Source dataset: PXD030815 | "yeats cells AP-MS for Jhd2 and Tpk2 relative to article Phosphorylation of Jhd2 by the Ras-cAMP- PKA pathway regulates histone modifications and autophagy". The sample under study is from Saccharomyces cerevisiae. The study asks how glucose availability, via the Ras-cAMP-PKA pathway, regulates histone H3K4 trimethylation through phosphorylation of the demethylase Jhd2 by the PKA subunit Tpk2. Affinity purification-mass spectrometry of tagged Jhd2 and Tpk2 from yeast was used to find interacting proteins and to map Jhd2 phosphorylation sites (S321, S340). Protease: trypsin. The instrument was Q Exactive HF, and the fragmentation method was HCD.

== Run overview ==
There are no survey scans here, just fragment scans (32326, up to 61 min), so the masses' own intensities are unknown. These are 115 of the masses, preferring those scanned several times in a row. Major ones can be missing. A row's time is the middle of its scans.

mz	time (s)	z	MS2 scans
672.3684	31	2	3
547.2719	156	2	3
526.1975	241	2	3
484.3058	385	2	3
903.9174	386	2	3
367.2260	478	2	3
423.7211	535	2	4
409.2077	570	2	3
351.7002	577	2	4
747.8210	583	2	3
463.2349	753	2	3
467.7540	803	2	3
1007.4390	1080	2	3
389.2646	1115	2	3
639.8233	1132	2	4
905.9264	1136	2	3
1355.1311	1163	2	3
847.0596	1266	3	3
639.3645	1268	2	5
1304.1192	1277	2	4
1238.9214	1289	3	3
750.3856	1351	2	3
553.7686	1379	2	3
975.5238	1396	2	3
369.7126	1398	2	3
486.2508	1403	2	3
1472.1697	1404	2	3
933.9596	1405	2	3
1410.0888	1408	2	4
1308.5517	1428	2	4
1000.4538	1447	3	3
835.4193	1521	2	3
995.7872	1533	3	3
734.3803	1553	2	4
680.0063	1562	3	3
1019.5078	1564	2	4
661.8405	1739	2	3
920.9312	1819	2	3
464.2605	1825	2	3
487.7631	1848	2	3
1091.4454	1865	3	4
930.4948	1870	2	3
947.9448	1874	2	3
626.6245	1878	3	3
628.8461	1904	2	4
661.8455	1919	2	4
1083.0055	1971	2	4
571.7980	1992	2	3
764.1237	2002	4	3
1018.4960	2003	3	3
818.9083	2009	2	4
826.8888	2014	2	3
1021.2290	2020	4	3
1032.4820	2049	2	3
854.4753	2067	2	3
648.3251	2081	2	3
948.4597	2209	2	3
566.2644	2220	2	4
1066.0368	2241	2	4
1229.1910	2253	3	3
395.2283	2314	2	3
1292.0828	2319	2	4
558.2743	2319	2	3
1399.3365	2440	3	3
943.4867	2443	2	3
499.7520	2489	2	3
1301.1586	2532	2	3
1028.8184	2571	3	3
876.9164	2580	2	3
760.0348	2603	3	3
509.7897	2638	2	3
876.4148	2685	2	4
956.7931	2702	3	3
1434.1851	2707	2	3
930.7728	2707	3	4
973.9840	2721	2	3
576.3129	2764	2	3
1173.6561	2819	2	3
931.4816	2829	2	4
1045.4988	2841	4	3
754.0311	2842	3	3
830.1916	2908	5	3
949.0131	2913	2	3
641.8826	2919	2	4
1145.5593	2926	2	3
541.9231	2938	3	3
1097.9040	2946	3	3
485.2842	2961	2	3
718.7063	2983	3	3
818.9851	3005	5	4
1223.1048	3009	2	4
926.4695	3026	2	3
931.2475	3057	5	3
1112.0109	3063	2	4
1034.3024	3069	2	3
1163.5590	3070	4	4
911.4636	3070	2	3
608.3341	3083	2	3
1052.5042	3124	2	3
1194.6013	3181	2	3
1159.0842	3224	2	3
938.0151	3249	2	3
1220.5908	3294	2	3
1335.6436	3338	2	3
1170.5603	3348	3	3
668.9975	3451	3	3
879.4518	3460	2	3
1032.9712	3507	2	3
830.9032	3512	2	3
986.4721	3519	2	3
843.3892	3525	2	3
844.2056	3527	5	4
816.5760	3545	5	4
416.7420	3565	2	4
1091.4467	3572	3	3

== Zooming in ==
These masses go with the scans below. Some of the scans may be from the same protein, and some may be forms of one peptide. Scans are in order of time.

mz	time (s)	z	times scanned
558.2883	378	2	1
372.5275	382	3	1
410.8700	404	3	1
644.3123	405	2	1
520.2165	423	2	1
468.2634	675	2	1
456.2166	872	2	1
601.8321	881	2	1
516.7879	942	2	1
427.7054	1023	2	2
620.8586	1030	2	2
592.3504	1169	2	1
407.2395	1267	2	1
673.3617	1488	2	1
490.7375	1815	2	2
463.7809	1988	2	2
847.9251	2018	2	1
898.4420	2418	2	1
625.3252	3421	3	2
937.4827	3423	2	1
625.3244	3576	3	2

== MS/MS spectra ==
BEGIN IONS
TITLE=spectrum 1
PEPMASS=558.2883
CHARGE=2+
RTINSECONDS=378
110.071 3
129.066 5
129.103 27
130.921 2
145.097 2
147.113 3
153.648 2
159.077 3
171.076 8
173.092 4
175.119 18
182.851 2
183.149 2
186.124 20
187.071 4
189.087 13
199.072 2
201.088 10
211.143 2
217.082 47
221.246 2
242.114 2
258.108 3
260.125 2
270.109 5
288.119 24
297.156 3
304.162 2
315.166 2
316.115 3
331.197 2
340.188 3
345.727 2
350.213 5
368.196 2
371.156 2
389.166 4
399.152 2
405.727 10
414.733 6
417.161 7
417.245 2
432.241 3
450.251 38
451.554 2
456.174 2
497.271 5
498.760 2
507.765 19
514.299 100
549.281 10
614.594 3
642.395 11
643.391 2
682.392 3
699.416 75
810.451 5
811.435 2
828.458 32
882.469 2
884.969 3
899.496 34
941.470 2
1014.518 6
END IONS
Fragment assignments: 514.30 is y4, 699.42 is y6, 217.08 is b2, 450.25 is y8++, 899.50 is y8, 828.46 is y7, 288.12 is b3, 186.12 is GK internal, 507.77 is y9++, 175.12 is y1, 189.09 is a2, 642.40 is y5, 405.73 is y7-H2O++, 201.09 is AE internal, 549.28 is precursor-H2O++, 417.16 is b4, 414.73 is y7++, 1014.52 is y9, 350.21 is y6++, 497.27 is y4-NH3, 270.11 is b3-H2O, 810.45 is y7-H2O, 187.07 is DA internal, 173.09 is AE-CO internal, 389.17 is a4, 682.39 is y6-NH3, 340.19 is PLE internal, 316.12 is DAE internal, 297.16 is EGK-H2O internal, 258.11 is AEG internal, 159.08 is DA-CO internal, 811.44 is y7-NH3, 304.16 is y2, 260.13 is a3, 882.47 is y8-NH3, 456.17 is b5-H2O, 315.17 is EGK internal, 199.07 is b2-H2O, 417.25 is y3, 183.15 is PL-CO internal, 399.15 is b4-H2O, 498.76 is y9-H2O++, 211.14 is PL internal
Ranking:
- TDAEGKPLER (prob. 99%)
From: Elongation factor 2 (EFT1, P32324)

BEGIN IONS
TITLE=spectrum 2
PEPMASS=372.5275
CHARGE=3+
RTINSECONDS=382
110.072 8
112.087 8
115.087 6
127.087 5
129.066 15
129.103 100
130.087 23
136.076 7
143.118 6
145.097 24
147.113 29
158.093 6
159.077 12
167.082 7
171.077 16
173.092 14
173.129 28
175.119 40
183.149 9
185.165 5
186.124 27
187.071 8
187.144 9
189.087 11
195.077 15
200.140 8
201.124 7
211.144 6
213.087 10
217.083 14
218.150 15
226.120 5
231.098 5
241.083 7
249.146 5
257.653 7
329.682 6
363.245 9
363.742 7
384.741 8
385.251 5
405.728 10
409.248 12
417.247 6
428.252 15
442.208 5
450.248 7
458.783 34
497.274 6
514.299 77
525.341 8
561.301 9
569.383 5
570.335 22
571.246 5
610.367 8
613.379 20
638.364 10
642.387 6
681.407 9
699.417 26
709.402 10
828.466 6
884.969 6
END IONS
The same neutral mass as scan 1, in a different charge state and at about the same time. Recurring here: scan 1's b2, y1, y3, y4, y6, y7 and y8++.
Fragment assignments: 514.30 is y4, 175.12 is y1, 699.42 is y6, 217.08 is b2, 189.09 is a2, 405.73 is y7-H2O++, 681.41 is y6-H2O, 112.09 is imm. R-NH3, 257.65 is y4++, 450.25 is y8++, 828.47 is y7, 497.27 is y4-NH3, 417.25 is y3, 158.09 is y1-NH3
Ranking:
- TDAEGKPLER (prob. 99%)
From: Elongation factor 2 (EFT1, P32324)

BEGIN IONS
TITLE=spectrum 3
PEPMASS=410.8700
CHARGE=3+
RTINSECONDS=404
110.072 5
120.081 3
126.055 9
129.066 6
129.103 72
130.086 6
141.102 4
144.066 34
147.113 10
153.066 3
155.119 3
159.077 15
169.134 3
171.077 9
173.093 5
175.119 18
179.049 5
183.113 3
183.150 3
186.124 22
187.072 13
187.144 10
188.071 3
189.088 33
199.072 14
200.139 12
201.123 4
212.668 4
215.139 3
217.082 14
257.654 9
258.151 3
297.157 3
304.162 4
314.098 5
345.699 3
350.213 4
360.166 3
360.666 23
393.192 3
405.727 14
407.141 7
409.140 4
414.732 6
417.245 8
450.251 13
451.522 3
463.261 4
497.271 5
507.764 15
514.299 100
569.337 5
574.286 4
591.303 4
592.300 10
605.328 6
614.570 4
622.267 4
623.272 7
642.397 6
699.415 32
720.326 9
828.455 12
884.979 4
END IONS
Relative to scan 1, the neutral mass is about 115.03 Da heavier. Shared peaks include that scan's y4, y5, y6, y6++, y7, y7++, y8++ and y9++.
Fragment assignments: 514.30 is y4, 189.09 is a2, 699.42 is y6, 186.12 is GK internal, 175.12 is y1, 159.08 is DA-CO internal, 507.76 is y9++, 199.07 is b2-H2O, 405.73 is y7-H2O++, 217.08 is b2, 187.07 is DA internal, 450.25 is y8++, 828.46 is y7, 257.65 is y4++, 417.25 is y3, 642.40 is y5, 414.73 is y7++, 497.27 is y4-NH3, 314.10 is b3-H2O, 350.21 is y6++, 304.16 is y2
Ranking:
- DTDAEGKPLER (prob. 99%)
From: Elongation factor 2 (EFT1, P32324)

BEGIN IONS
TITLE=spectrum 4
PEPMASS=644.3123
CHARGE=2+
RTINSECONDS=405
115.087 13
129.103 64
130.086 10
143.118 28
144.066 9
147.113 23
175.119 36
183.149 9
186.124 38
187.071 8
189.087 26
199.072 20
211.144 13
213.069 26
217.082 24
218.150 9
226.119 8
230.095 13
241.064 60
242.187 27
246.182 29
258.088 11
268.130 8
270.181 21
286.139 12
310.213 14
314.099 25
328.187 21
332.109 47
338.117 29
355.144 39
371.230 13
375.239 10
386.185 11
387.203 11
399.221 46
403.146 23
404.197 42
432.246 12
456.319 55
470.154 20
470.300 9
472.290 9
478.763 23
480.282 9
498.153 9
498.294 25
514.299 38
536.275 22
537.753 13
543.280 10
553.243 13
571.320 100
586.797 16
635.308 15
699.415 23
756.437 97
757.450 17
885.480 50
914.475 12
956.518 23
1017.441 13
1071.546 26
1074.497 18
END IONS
Against scan 3, this peptide measures about 57.02 Da heavier. Shared peaks include scan 3's b2 and y1. Shifted by that mass, divided by the ion's charge: that scan's y4 to 571.32, y5 to 699.42, y6 to 756.44, y7 to 885.48, y8++ to 478.76.
Fragment assignments: 571.32 is y4, 756.44 is y6, 885.48 is y7, 332.11 is b3, 175.12 is y1, 189.09 is a2, 1071.55 is y9, 314.10 is b3-H2O, 217.08 is b2, 699.42 is y5, 956.52 is y8, 478.76 is y8++, 403.15 is b4, 536.28 is y9++, 199.07 is b2-H2O, 586.80 is y10++, 635.31 is precursor-H2O++
Ranking:
- DTDAEGKPLE[Carbamidomethyl]R (prob. 55%)
- DTDAEGK[Carbamidomethyl]PLER (prob. 15%)
From: Elongation factor 2 (EFT1, P32324), if the peptide is right

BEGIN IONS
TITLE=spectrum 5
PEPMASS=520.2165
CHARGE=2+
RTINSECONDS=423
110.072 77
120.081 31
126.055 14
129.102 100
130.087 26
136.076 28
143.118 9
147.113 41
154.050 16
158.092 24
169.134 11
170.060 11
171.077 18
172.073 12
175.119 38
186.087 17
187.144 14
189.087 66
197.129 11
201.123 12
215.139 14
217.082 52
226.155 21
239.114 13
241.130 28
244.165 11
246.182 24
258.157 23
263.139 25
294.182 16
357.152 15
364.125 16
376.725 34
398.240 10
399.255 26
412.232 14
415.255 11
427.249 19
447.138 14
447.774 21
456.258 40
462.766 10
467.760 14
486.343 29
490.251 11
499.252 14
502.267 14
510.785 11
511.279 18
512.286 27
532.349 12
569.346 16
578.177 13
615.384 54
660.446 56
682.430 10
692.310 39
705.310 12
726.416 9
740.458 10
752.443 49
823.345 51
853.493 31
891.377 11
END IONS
Fragment assignments: 129.10 is y1-H2O, 189.09 is a2, 217.08 is b2, 823.35 is y7, 147.11 is y1, 692.31 is y6, 130.09 is y1-NH3, 246.18 is y2, 447.14 is SDED internal, 490.25 is y4
Ranking:
- SEMSDEDVK (prob. 99%)
From: Elongation factor 2 (EFT1, P32324)

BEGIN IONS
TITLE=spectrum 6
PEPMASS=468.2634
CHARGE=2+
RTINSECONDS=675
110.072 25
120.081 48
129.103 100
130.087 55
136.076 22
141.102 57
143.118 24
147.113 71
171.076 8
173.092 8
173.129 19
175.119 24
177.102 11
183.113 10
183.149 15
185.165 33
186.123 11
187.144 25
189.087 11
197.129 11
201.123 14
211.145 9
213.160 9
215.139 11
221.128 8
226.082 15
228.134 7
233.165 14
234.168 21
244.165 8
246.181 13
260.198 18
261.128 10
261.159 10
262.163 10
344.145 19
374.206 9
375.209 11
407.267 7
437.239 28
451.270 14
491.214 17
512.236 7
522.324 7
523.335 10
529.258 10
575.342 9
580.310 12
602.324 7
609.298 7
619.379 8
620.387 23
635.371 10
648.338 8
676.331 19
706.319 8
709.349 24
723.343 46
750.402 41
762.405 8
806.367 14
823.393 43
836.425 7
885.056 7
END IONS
Fragment assignments: 129.10 is y1-H2O, 147.11 is y1, 130.09 is y1-NH3, 120.08 is imm. F, 750.40 is y6, 344.15 is DDL internal, 676.33 is b5, 260.20 is y2, 491.21 is DDLF internal, 186.12 is b1, 635.37 is y5, 529.26 is b4, 648.34 is a5, 407.27 is y3, 512.24 is b4-NH3
Ranking:
- [Carbamidomethyl]-KDDLFIK (prob. 60%)
- K[Carbamidomethyl]DDLFIK (prob. 30%)
From: Elongation factor 2 (EFT1, P32324)

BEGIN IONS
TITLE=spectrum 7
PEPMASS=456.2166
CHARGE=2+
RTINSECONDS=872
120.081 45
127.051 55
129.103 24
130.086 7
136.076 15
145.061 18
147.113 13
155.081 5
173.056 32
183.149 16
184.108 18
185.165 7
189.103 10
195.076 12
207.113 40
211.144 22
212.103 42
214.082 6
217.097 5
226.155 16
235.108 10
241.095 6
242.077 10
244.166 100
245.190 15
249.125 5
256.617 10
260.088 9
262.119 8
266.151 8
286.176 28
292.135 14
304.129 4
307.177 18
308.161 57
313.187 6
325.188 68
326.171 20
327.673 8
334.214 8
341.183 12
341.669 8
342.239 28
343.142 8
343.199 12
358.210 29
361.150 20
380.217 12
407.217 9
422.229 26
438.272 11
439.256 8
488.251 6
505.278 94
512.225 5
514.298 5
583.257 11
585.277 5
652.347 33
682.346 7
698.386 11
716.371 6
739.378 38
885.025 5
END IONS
Fragment assignments: 244.17 is y2, 505.28 is y4, 120.08 is imm. F, 739.38 is y6, 652.35 is y5, 173.06 is b2, 358.21 is y3, 129.10 is y1-H2O, 145.06 is a2, 226.16 is y2-H2O, 147.11 is y1, 341.18 is y3-NH3, 242.08 is b3-H2O, 260.09 is b3, 130.09 is y1-NH3, 488.25 is y4-NH3
Ranking:
- GDSFFNPK (prob. 99%)
From: Elongation factor 2 (EFT1, P32324)

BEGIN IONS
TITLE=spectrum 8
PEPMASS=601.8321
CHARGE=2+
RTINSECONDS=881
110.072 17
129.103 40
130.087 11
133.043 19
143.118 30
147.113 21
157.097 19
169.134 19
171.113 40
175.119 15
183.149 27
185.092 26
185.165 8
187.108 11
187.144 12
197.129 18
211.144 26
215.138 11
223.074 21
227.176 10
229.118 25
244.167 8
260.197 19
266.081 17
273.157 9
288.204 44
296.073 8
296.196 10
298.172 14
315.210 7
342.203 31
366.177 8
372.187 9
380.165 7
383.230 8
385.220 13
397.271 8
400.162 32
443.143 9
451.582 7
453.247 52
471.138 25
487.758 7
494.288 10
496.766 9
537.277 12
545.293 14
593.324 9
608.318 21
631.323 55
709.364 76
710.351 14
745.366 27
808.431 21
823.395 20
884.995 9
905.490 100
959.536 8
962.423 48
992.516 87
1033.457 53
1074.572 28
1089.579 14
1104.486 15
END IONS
Fragment assignments: 905.49 is y8, 992.52 is y9, 709.36 is y6, 453.25 is y8++, 183.15 is a2, 211.14 is b2, 608.32 is y5, 808.43 is y7, 175.12 is y1, 545.29 is y10++, 298.17 is b3, 1089.58 is y10, 537.28 is y4, 494.29 is b5, 593.32 is precursor-NH3++, 372.19 is TAQA internal, 496.77 is y9++, 487.76 is y9-H2O++
Ranking:
- LPSPVTAQAYR (prob. 99%)
From: Elongation factor 2 (EFT1, P32324)

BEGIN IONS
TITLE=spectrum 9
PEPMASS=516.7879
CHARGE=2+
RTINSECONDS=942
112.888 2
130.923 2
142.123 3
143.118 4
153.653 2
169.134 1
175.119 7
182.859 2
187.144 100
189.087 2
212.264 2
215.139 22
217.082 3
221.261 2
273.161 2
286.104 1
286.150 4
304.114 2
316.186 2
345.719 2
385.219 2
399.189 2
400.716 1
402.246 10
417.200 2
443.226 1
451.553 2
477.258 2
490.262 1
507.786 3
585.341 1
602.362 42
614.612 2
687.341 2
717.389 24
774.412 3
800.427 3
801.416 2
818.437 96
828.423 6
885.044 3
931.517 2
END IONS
Fragment assignments: 187.14 is a2, 818.44 is y7, 602.36 is y5, 717.39 is y6, 215.14 is b2, 402.25 is y3, 175.12 is y1, 286.15 is y2-NH3, 800.43 is y7-H2O, 217.08 is TD internal, 507.79 is precursor-H2O++, 931.52 is y8, 385.22 is y3-NH3, 801.42 is y7-NH3, 304.11 is TDS internal, 189.09 is TD-CO internal, 316.19 is b3, 417.20 is LTDS internal, 286.10 is TDS-H2O internal, 400.72 is y7-H2O++, 585.34 is y5-NH3
Ranking:
- TLTDSLVQR (prob. 99%)
From: Elongation factor 2 (EFT1, P32324)

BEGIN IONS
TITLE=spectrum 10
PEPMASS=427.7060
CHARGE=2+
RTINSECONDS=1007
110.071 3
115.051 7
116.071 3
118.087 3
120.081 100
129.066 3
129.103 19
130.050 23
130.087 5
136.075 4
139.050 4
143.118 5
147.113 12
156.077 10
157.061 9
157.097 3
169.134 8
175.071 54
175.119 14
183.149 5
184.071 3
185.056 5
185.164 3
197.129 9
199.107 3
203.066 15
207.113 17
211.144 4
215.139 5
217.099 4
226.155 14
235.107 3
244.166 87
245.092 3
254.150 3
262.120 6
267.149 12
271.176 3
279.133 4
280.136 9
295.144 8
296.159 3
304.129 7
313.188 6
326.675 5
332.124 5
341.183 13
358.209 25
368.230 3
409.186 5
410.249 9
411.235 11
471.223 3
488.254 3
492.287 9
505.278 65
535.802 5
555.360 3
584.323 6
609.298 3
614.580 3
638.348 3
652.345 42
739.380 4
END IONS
Relative to scan 7, this peptide measures about 57.02 Da lighter. The peaks in common include that scan's y1, y2, y3, y4, y5 and y6. Moved by the same mass: that scan's b3 to 203.07 (b2 here).
Fragment assignments: 120.08 is imm. F, 244.17 is y2, 505.28 is y4, 175.07 is a2, 652.35 is y5, 358.21 is y3, 129.10 is y1-H2O, 207.11 is SF-CO internal, 203.07 is b2, 226.16 is y2-H2O, 341.18 is y3-NH3, 267.15 is FF-CO internal, 147.11 is y1, 295.14 is FF internal, 262.12 is FN internal, 326.68 is y5++, 332.12 is b3-H2O, 409.19 is FFN internal, 130.09 is y1-NH3, 185.06 is b2-H2O, 217.10 is SF-H2O internal, 739.38 is y6, 488.25 is y4-NH3, 235.11 is SF internal
Ranking:
- DSFFNPK (prob. 99%)
From: Elongation factor 2 (EFT1, P32324)

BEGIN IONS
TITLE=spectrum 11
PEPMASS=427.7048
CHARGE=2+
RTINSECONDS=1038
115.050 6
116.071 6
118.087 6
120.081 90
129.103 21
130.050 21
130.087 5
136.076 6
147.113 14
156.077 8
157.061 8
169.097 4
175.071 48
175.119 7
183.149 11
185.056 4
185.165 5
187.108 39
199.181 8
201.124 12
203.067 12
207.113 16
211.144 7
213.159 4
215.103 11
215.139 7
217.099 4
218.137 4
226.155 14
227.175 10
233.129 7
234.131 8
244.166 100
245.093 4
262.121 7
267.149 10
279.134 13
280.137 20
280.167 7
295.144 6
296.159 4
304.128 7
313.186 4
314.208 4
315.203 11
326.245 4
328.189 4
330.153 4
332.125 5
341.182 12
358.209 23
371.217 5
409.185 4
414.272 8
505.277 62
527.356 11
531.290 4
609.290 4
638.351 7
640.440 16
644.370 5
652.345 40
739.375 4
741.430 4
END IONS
Same precursor as scan 10. Recurring here: that scan's b2, y1, y2, y3, y4, y5 and y6.
Fragment assignments: 244.17 is y2, 120.08 is imm. F, 505.28 is y4, 175.07 is a2, 652.35 is y5, 358.21 is y3, 129.10 is y1-H2O, 226.16 is y2-H2O, 147.11 is y1, 341.18 is y3-NH3, 203.07 is b2, 267.15 is FF-CO internal, 262.12 is FN internal, 295.14 is FF internal, 130.09 is y1-NH3, 332.13 is b3-H2O, 739.38 is y6, 409.19 is FFN internal, 185.06 is b2-H2O
Ranking:
- DSFFNPK (prob. 99%)
From: Elongation factor 2 (EFT1, P32324)

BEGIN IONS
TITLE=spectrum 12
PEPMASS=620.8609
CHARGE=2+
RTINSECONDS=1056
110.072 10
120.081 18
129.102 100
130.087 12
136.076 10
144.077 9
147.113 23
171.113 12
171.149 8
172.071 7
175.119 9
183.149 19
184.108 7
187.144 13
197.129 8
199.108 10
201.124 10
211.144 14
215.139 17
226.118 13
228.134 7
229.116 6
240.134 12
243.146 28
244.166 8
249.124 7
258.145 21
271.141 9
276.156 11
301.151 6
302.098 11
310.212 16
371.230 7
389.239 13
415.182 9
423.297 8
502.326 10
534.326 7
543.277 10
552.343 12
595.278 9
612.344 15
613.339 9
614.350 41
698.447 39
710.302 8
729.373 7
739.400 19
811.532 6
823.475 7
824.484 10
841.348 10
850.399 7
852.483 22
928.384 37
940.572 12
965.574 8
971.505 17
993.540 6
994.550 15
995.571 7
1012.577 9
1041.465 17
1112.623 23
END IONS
Fragment assignments: 129.10 is y1-H2O, 698.45 is y6, 1112.62 is y9, 147.11 is y1, 852.48 is b7, 258.15 is y2-H2O, 739.40 is b6, 310.21 is IPV internal, 612.34 is precursor-NH3++, 389.24 is y3, 552.34 is PVLLE internal, 940.57 is y8, 130.09 is y1-NH3, 276.16 is y2, 543.28 is b4, 824.48 is a7, 502.33 is y4, 415.18 is D[Carbamidomethyl]EI internal, 423.30 is IPVL internal, 965.57 is b8, 371.23 is y3-H2O, 301.15 is b2, 811.53 is y7
Ranking:
- KD[Carbamidomethyl]EIPVLLEK (prob. 75%)
From: Elongation factor 2 (EFT1, P32324), if the peptide is right

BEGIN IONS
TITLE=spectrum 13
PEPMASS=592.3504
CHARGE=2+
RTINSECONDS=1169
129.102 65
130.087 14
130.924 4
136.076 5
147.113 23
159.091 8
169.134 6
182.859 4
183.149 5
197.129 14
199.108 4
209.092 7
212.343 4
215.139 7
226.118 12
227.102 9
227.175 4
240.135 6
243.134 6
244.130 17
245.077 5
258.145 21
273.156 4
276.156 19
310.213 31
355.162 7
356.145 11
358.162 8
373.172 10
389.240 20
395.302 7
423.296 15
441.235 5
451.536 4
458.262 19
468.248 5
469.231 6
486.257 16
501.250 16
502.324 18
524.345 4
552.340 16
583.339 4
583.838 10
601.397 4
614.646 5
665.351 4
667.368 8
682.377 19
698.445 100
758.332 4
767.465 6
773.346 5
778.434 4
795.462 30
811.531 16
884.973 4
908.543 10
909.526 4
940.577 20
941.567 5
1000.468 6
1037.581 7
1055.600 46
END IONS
Fragment assignments: 698.45 is y6, 129.10 is y1-H2O, 1055.60 is y9, 310.21 is IPV internal, 795.46 is b7, 147.11 is y1, 258.15 is y2-H2O, 389.24 is y3, 940.58 is y8, 682.38 is b6, 276.16 is y2, 458.26 is a4, 502.32 is y4, 244.13 is b2, 552.34 is PVLLE internal, 486.26 is b4, 811.53 is y7, 423.30 is IPVL internal, 130.09 is y1-NH3, 197.13 is PV internal, 226.12 is b2-H2O, 356.15 is b3-NH3, 583.84 is precursor-NH3++, 908.54 is b8, 373.17 is b3, 227.10 is b2-NH3, 358.16 is DEI internal, 1037.58 is b9, 355.16 is b3-H2O, 215.14 is EI-CO internal, 469.23 is b4-NH3, 243.13 is EI internal, 169.13 is PV-CO internal, 767.47 is a7, 245.08 is DE internal, 468.25 is b4-H2O, 601.40 is y5, 778.43 is b7-NH3, 227.18 is LL internal, 665.35 is b6-NH3
Ranking:
- KDEIPVLLEK (prob. 99%)
From: Elongation factor 2 (EFT1, P32324)

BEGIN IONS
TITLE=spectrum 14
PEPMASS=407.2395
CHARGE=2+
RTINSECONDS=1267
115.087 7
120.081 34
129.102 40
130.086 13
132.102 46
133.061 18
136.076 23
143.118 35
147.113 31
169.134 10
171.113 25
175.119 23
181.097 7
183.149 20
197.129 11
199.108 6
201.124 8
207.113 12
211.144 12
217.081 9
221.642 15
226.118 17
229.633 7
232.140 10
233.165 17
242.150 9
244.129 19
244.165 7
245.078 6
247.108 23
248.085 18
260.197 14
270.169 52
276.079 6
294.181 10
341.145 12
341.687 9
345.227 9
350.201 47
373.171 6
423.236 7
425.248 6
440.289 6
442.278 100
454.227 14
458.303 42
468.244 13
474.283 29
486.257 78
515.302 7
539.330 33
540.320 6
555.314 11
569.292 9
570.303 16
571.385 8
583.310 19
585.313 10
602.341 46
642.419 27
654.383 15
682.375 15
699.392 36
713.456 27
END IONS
Against scan 13, this peptide measures about 370.22 Da lighter. Recurring here: that scan's b2, b3, b4 and b6. Shifted by that mass: that scan's y4 to 132.10 (y1 here).
Fragment assignments: 486.26 is b4, 132.10 is y1, 244.13 is b2, 583.31 is b5, 226.12 is b2-H2O, 682.38 is b6, 654.38 is a6, 468.24 is b4-H2O, 555.31 is a5, 373.17 is b3
Ranking:
- KDEIPVL (prob. 95%)
From: Elongation factor 2 (EFT1, P32324)

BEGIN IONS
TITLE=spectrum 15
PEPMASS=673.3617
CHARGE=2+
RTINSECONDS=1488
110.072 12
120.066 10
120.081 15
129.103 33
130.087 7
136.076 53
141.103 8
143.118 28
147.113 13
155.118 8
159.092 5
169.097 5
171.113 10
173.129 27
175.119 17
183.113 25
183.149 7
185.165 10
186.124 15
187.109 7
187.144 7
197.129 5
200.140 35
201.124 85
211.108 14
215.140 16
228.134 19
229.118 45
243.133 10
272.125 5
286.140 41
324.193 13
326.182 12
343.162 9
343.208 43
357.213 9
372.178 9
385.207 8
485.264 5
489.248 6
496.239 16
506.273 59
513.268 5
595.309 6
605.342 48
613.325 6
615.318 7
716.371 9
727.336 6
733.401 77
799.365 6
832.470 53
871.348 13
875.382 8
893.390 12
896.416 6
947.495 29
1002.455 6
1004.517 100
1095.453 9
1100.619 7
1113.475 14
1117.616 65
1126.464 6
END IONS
Fragment assignments: 1004.52 is y9, 201.12 is a2, 733.40 is y6, 506.27 is y4, 136.08 is imm. Y, 832.47 is y7, 605.34 is y5, 229.12 is b2, 343.21 is y3, 286.14 is LGD internal, 200.14 is VQ-CO internal, 947.50 is y8, 143.12 is LG-CO internal, 228.13 is VQ internal, 175.12 is y1, 496.24 is b5-H2O, 211.11 is b2-H2O, 324.19 is b3-H2O, 326.18 is y3-NH3, 171.11 is LG internal, 716.37 is y6-NH3, 343.16 is DVQ internal, 385.21 is VLGD internal, 141.10 is PA-CO internal, 489.25 is y4-NH3, 613.33 is b6, 595.31 is b6-H2O, 272.13 is GDV internal, 169.10 is PA internal
Ranking:
- EVLGDVQVYPAR (prob. 99%)
From: Elongation factor 2 (EFT1, P32324)

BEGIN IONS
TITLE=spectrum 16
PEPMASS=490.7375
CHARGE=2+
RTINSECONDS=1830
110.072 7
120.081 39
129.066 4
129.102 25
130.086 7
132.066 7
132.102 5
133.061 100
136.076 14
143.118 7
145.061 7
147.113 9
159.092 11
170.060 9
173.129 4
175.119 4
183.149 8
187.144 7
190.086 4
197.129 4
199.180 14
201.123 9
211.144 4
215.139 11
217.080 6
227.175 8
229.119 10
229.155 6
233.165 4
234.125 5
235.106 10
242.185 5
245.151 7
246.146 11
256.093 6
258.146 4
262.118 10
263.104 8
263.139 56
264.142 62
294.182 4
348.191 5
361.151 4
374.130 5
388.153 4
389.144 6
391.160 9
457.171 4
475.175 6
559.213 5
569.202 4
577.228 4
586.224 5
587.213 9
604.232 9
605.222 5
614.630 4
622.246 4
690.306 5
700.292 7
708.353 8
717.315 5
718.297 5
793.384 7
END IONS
Fragment assignments: 133.06 is y1, 120.08 is imm. F, 246.15 is y2, 229.12 is y2-NH3, 604.23 is b6-H2O, 217.08 is b2, 256.09 is b3-H2O, 475.18 is b5, 717.32 is b7-H2O, 718.30 is b7-NH3, 374.13 is DGNS internal, 605.22 is b6-NH3, 348.19 is SFL internal, 388.15 is b4, 622.25 is b6, 457.17 is b5-H2O
Ranking:
- TDGNSFLIN (prob. 99%)
From: Elongation factor 2 (EFT1, P32324)

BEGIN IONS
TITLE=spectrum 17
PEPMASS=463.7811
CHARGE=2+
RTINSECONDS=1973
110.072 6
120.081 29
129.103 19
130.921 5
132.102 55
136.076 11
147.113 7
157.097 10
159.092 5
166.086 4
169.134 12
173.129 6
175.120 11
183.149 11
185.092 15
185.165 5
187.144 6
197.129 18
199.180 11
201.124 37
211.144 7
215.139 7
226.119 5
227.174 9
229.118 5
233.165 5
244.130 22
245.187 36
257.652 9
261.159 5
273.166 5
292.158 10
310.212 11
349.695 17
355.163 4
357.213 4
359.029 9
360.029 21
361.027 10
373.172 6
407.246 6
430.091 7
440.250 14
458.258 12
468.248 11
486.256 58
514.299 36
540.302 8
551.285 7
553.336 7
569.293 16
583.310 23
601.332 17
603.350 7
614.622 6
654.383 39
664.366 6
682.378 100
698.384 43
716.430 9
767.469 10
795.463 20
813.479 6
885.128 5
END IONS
Relative to scan 14, this peptide measures about 113.08 Da heavier. The peaks in common include scan 14's b2, b3, b4, b5, b6 and y1.
Fragment assignments: 682.38 is b6, 486.26 is b4, 132.10 is y1, 654.38 is a6, 245.19 is y2, 583.31 is b5, 244.13 is b2, 795.46 is b7, 458.26 is a4, 310.21 is IPV internal, 468.25 is b4-H2O, 767.47 is a7, 292.16 is b5++, 227.17 is y2-H2O, 664.37 is b6-H2O, 373.17 is b3, 226.12 is b2-H2O, 355.16 is b3-H2O
Ranking:
- KDEIPVLL (prob. 99%)
From: Elongation factor 2 (EFT1, P32324)

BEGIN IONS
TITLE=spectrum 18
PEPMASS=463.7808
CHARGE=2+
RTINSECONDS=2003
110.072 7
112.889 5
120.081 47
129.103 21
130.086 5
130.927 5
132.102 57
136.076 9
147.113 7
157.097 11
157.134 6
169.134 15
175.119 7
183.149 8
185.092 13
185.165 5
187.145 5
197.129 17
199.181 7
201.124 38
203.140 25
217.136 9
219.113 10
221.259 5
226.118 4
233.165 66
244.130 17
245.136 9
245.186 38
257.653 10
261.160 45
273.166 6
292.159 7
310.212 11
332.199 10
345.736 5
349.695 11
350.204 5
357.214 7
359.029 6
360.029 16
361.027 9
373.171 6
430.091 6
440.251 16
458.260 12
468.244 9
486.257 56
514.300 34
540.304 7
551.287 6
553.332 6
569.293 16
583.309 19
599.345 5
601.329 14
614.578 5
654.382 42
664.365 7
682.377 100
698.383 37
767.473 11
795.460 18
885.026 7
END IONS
The same precursor as scan 17. The peaks in common include that scan's b3, b4, b5, b5++, b6, b7, y1 and y2.
Fragment assignments: 682.38 is b6, 132.10 is y1, 486.26 is b4, 654.38 is a6, 245.19 is y2, 583.31 is b5, 795.46 is b7, 244.13 is b2, 458.26 is a4, 310.21 is IPV internal, 468.24 is b4-H2O, 292.16 is b5++, 664.37 is b6-H2O, 373.17 is b3, 226.12 is b2-H2O
Ranking:
- KDEIPVLL (prob. 99%)
From: Elongation factor 2 (EFT1, P32324)

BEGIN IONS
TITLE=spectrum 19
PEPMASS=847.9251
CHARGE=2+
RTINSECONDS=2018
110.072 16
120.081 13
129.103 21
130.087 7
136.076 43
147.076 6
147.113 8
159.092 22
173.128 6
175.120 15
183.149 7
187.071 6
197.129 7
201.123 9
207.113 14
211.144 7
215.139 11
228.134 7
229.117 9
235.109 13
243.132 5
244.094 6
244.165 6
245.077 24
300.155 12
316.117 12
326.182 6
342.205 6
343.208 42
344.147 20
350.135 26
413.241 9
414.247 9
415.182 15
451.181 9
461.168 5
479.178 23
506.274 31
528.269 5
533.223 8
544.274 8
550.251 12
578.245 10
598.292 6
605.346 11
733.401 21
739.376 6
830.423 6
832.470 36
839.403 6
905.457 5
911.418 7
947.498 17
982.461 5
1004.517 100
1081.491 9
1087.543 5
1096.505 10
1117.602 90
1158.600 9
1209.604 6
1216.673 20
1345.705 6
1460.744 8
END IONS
Relative to scan 15, this peptide measures about 349.13 Da heavier. The peaks in common include scan 15's y1, y3, y4, y5, y6, y7, y8 and y9. Moved by the same mass: that scan's b2 to 578.25 (b5 here).
Fragment assignments: 1004.52 is y9, 1117.60 is y10, 136.08 is imm. Y, 343.21 is y3, 832.47 is y7, 506.27 is y4, 350.14 is b3, 245.08 is DE internal, 479.18 is b4, 733.40 is y6, 344.15 is DEV internal, 1216.67 is y11, 947.50 is y8, 415.18 is ADEV internal, 175.12 is y1, 207.11 is a2, 235.11 is b2, 316.12 is ADE internal, 550.25 is a5, 605.35 is y5, 578.25 is b5, 201.12 is EV-CO internal, 229.12 is EV internal, 451.18 is a4, 1460.74 is y13, 228.13 is VQ internal, 187.07 is AD internal, 342.21 is EVL internal, 1345.71 is y12, 839.40 is precursor-NH3++, 326.18 is y3-NH3, 461.17 is b4-H2O
Ranking:
- YADEVLGDVQVYPAR (prob. 99%)
From: Elongation factor 2 (EFT1, P32324)

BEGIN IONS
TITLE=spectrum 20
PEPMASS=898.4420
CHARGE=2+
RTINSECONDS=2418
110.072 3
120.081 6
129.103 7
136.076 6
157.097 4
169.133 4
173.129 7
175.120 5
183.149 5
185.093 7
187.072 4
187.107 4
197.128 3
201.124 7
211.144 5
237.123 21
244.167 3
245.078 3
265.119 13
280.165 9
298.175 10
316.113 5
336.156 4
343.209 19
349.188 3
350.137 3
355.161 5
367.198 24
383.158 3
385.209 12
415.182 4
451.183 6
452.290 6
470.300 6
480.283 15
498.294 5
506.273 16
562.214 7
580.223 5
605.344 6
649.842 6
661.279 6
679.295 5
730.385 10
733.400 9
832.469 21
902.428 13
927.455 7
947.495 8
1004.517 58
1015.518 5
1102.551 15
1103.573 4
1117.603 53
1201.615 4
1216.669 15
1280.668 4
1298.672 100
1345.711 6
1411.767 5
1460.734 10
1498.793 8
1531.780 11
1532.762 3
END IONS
Compared with scan 19, this peptide measures about 101.03 Da heavier. Shared peaks include that scan's y6, y7, y8, y9, y10, y11, y12 and y13. Shifted by that mass: scan 19's b4 to 580.22 (b5 here), b5 to 679.30 (b6 here).
Fragment assignments: 1004.52 is y9, 1117.60 is y10, 832.47 is y7, 237.12 is a2, 343.21 is y3, 506.27 is y4, 1216.67 is y11, 265.12 is b2, 385.21 is VLGD internal, 1531.78 is y14, 1460.73 is y13, 733.40 is y6, 947.50 is y8, 562.21 is b5-H2O, 1345.71 is y12, 136.08 is imm. Y, 605.34 is y5, 451.18 is b4, 661.28 is b6-H2O, 580.22 is b5, 175.12 is y1, 316.11 is ADE internal, 679.30 is b6, 187.07 is AD internal, 336.16 is b3, 415.18 is ADEV internal, 245.08 is DE internal, 350.14 is YAD internal
Ranking:
- TYADEVLGDVQVYPAR (prob. 90%)
From: Elongation factor 2 (EFT1, P32324)

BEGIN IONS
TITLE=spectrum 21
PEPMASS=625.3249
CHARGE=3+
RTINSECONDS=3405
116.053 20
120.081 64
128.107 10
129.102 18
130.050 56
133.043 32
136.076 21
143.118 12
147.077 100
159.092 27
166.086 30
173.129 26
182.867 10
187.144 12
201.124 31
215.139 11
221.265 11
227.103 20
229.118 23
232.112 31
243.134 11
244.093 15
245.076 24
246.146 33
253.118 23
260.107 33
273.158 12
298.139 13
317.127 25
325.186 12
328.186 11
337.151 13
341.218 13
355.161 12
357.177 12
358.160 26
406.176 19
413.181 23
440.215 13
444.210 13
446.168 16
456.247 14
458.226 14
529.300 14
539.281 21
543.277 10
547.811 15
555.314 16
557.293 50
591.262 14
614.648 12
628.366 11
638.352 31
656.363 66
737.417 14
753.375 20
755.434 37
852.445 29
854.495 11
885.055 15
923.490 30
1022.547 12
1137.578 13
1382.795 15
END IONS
Fragment assignments: 147.08 is y1, 656.36 is b7, 130.05 is y1-NH3, 557.29 is b6, 755.43 is b8, 246.15 is y2, 133.04 is imm. C(cam), 201.12 is b2, 638.35 is b7-H2O, 173.13 is a2, 317.13 is GVC[Carbamidomethyl] internal, 229.12 is y2-NH3, 539.28 is b6-H2O, 406.18 is y3, 446.17 is EGVC[Carbamidomethyl] internal, 244.09 is DGA internal, 529.30 is a6, 737.42 is b8-H2O, 341.22 is GALV internal, 444.21 is b5, 298.14 is b3-H2O, 355.16 is b4-H2O, 357.18 is DGAL internal, 628.37 is a7, 854.50 is b9
Ranking:
- VTDGALVVVDTIEGVC[Carbamidomethyl]VQ (prob. 99%)
From: Elongation factor 2 (EFT1, P32324)

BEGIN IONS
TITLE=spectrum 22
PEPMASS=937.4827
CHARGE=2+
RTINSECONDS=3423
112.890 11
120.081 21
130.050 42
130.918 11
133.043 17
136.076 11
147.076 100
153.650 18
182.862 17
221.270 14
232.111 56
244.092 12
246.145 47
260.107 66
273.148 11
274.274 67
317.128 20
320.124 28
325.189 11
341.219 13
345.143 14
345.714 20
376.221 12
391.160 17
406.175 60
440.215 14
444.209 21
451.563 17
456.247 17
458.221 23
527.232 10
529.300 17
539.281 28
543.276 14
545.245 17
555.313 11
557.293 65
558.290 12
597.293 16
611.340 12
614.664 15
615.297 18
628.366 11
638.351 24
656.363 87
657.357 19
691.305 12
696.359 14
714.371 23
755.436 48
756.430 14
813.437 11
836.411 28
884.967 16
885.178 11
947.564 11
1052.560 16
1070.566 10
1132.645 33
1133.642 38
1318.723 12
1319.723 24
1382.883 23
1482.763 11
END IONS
The same neutral mass as scan 21, at another charge and at about the same time. The peaks in common include that scan's b5, b6, b7, b8, y1, y2 and y3.
Fragment assignments: 147.08 is y1, 656.36 is b7, 557.29 is b6, 406.18 is y3, 755.44 is b8, 246.15 is y2, 130.05 is y1-NH3, 539.28 is b6-H2O, 638.35 is b7-H2O, 444.21 is b5, 317.13 is GVC[Carbamidomethyl] internal, 529.30 is a6, 133.04 is imm. C(cam), 1052.56 is b11-H2O, 345.14 is TDGA internal, 341.22 is GALV internal, 691.31 is y6, 244.09 is DGA internal, 628.37 is a7, 1070.57 is b11
Ranking:
- VTDGALVVVDTIEGVC[Carbamidomethyl]VQ (prob. 99%)
From: Elongation factor 2 (EFT1, P32324)

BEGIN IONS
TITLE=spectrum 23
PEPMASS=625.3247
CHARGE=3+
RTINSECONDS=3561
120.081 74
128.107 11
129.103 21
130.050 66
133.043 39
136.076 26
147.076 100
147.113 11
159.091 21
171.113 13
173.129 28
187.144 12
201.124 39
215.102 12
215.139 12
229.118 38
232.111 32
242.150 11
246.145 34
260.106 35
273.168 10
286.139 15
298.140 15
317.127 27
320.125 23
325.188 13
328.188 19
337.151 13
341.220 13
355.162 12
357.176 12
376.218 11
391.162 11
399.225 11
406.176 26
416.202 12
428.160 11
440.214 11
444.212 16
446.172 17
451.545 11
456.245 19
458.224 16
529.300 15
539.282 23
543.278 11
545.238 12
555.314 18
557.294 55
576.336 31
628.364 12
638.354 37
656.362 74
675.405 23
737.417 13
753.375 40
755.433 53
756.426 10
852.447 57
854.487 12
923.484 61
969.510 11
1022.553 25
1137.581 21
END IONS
Same precursor as scan 21, but 3 min later. The peaks in common include that scan's b2, b5, b6, b7, b8, y1, y2 and y3.
Fragment assignments: 147.08 is y1, 656.36 is b7, 130.05 is y1-NH3, 557.29 is b6, 755.43 is b8, 133.04 is imm. C(cam), 201.12 is b2, 229.12 is y2-NH3, 638.35 is b7-H2O, 260.11 is VC[Carbamidomethyl] internal, 246.15 is y2, 232.11 is VC[Carbamidomethyl]-CO internal, 173.13 is a2, 317.13 is GVC[Carbamidomethyl] internal, 406.18 is y3, 539.28 is b6-H2O, 446.17 is EGVC[Carbamidomethyl] internal, 444.21 is b5, 286.14 is EGV internal, 298.14 is b3-H2O, 529.30 is a6, 341.22 is GALV internal, 737.42 is b8-H2O, 545.24 is y5-NH3, 215.14 is TI internal, 355.16 is b4-H2O, 187.14 is TI-CO internal, 357.18 is DGAL internal, 215.10 is VD internal, 628.36 is a7, 399.23 is IEGV internal, 242.15 is GAL internal
Ranking:
- VTDGALVVVDTIEGVC[Carbamidomethyl]VQ (prob. 99%)
From: Elongation factor 2 (EFT1, P32324)

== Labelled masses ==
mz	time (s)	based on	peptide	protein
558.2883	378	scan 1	TDAEGKPLER	EFT1
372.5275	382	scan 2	TDAEGKPLER	EFT1
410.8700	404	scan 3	DTDAEGKPLER	EFT1
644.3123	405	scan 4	DTDAEGKPLE[Carbamidomethyl]R (uncertain)	EFT1, if the peptide is right
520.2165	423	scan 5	SEMSDEDVK	EFT1
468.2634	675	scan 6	[Carbamidomethyl]-KDDLFIK (site uncertain)	EFT1
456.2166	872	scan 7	GDSFFNPK	EFT1
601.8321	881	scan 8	LPSPVTAQAYR	EFT1
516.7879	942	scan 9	TLTDSLVQR	EFT1
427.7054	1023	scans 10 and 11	DSFFNPK	EFT1
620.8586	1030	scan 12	KD[Carbamidomethyl]EIPVLLEK (uncertain)	EFT1, if the peptide is right
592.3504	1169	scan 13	KDEIPVLLEK	EFT1
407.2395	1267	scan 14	KDEIPVL	EFT1
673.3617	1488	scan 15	EVLGDVQVYPAR	EFT1
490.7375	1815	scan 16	TDGNSFLIN	EFT1
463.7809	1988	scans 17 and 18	KDEIPVLL	EFT1
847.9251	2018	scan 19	YADEVLGDVQVYPAR	EFT1
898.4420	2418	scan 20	TYADEVLGDVQVYPAR	EFT1
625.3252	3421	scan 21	VTDGALVVVDTIEGVC[Carbamidomethyl]VQ	EFT1
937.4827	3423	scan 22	VTDGALVVVDTIEGVC[Carbamidomethyl]VQ	EFT1
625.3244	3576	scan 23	VTDGALVVVDTIEGVC[Carbamidomethyl]VQ	EFT1

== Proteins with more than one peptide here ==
- Scans 1, 2, 3, 5, 6, 7, 8, 9, 10, 11, 13, 14, 15, 16, 17, 18, 19, 20, 21, 22 and 23: 16 peptides of Elongation factor 2 (EFT1, P32324). These scans cover residues 34-42, 79-87, 93-101, 121-138, 191-206, 246-253, 261-271, 293-302, 342-352 and 423-429 of its 842 residues. Scans 4 and 12 may belong here too.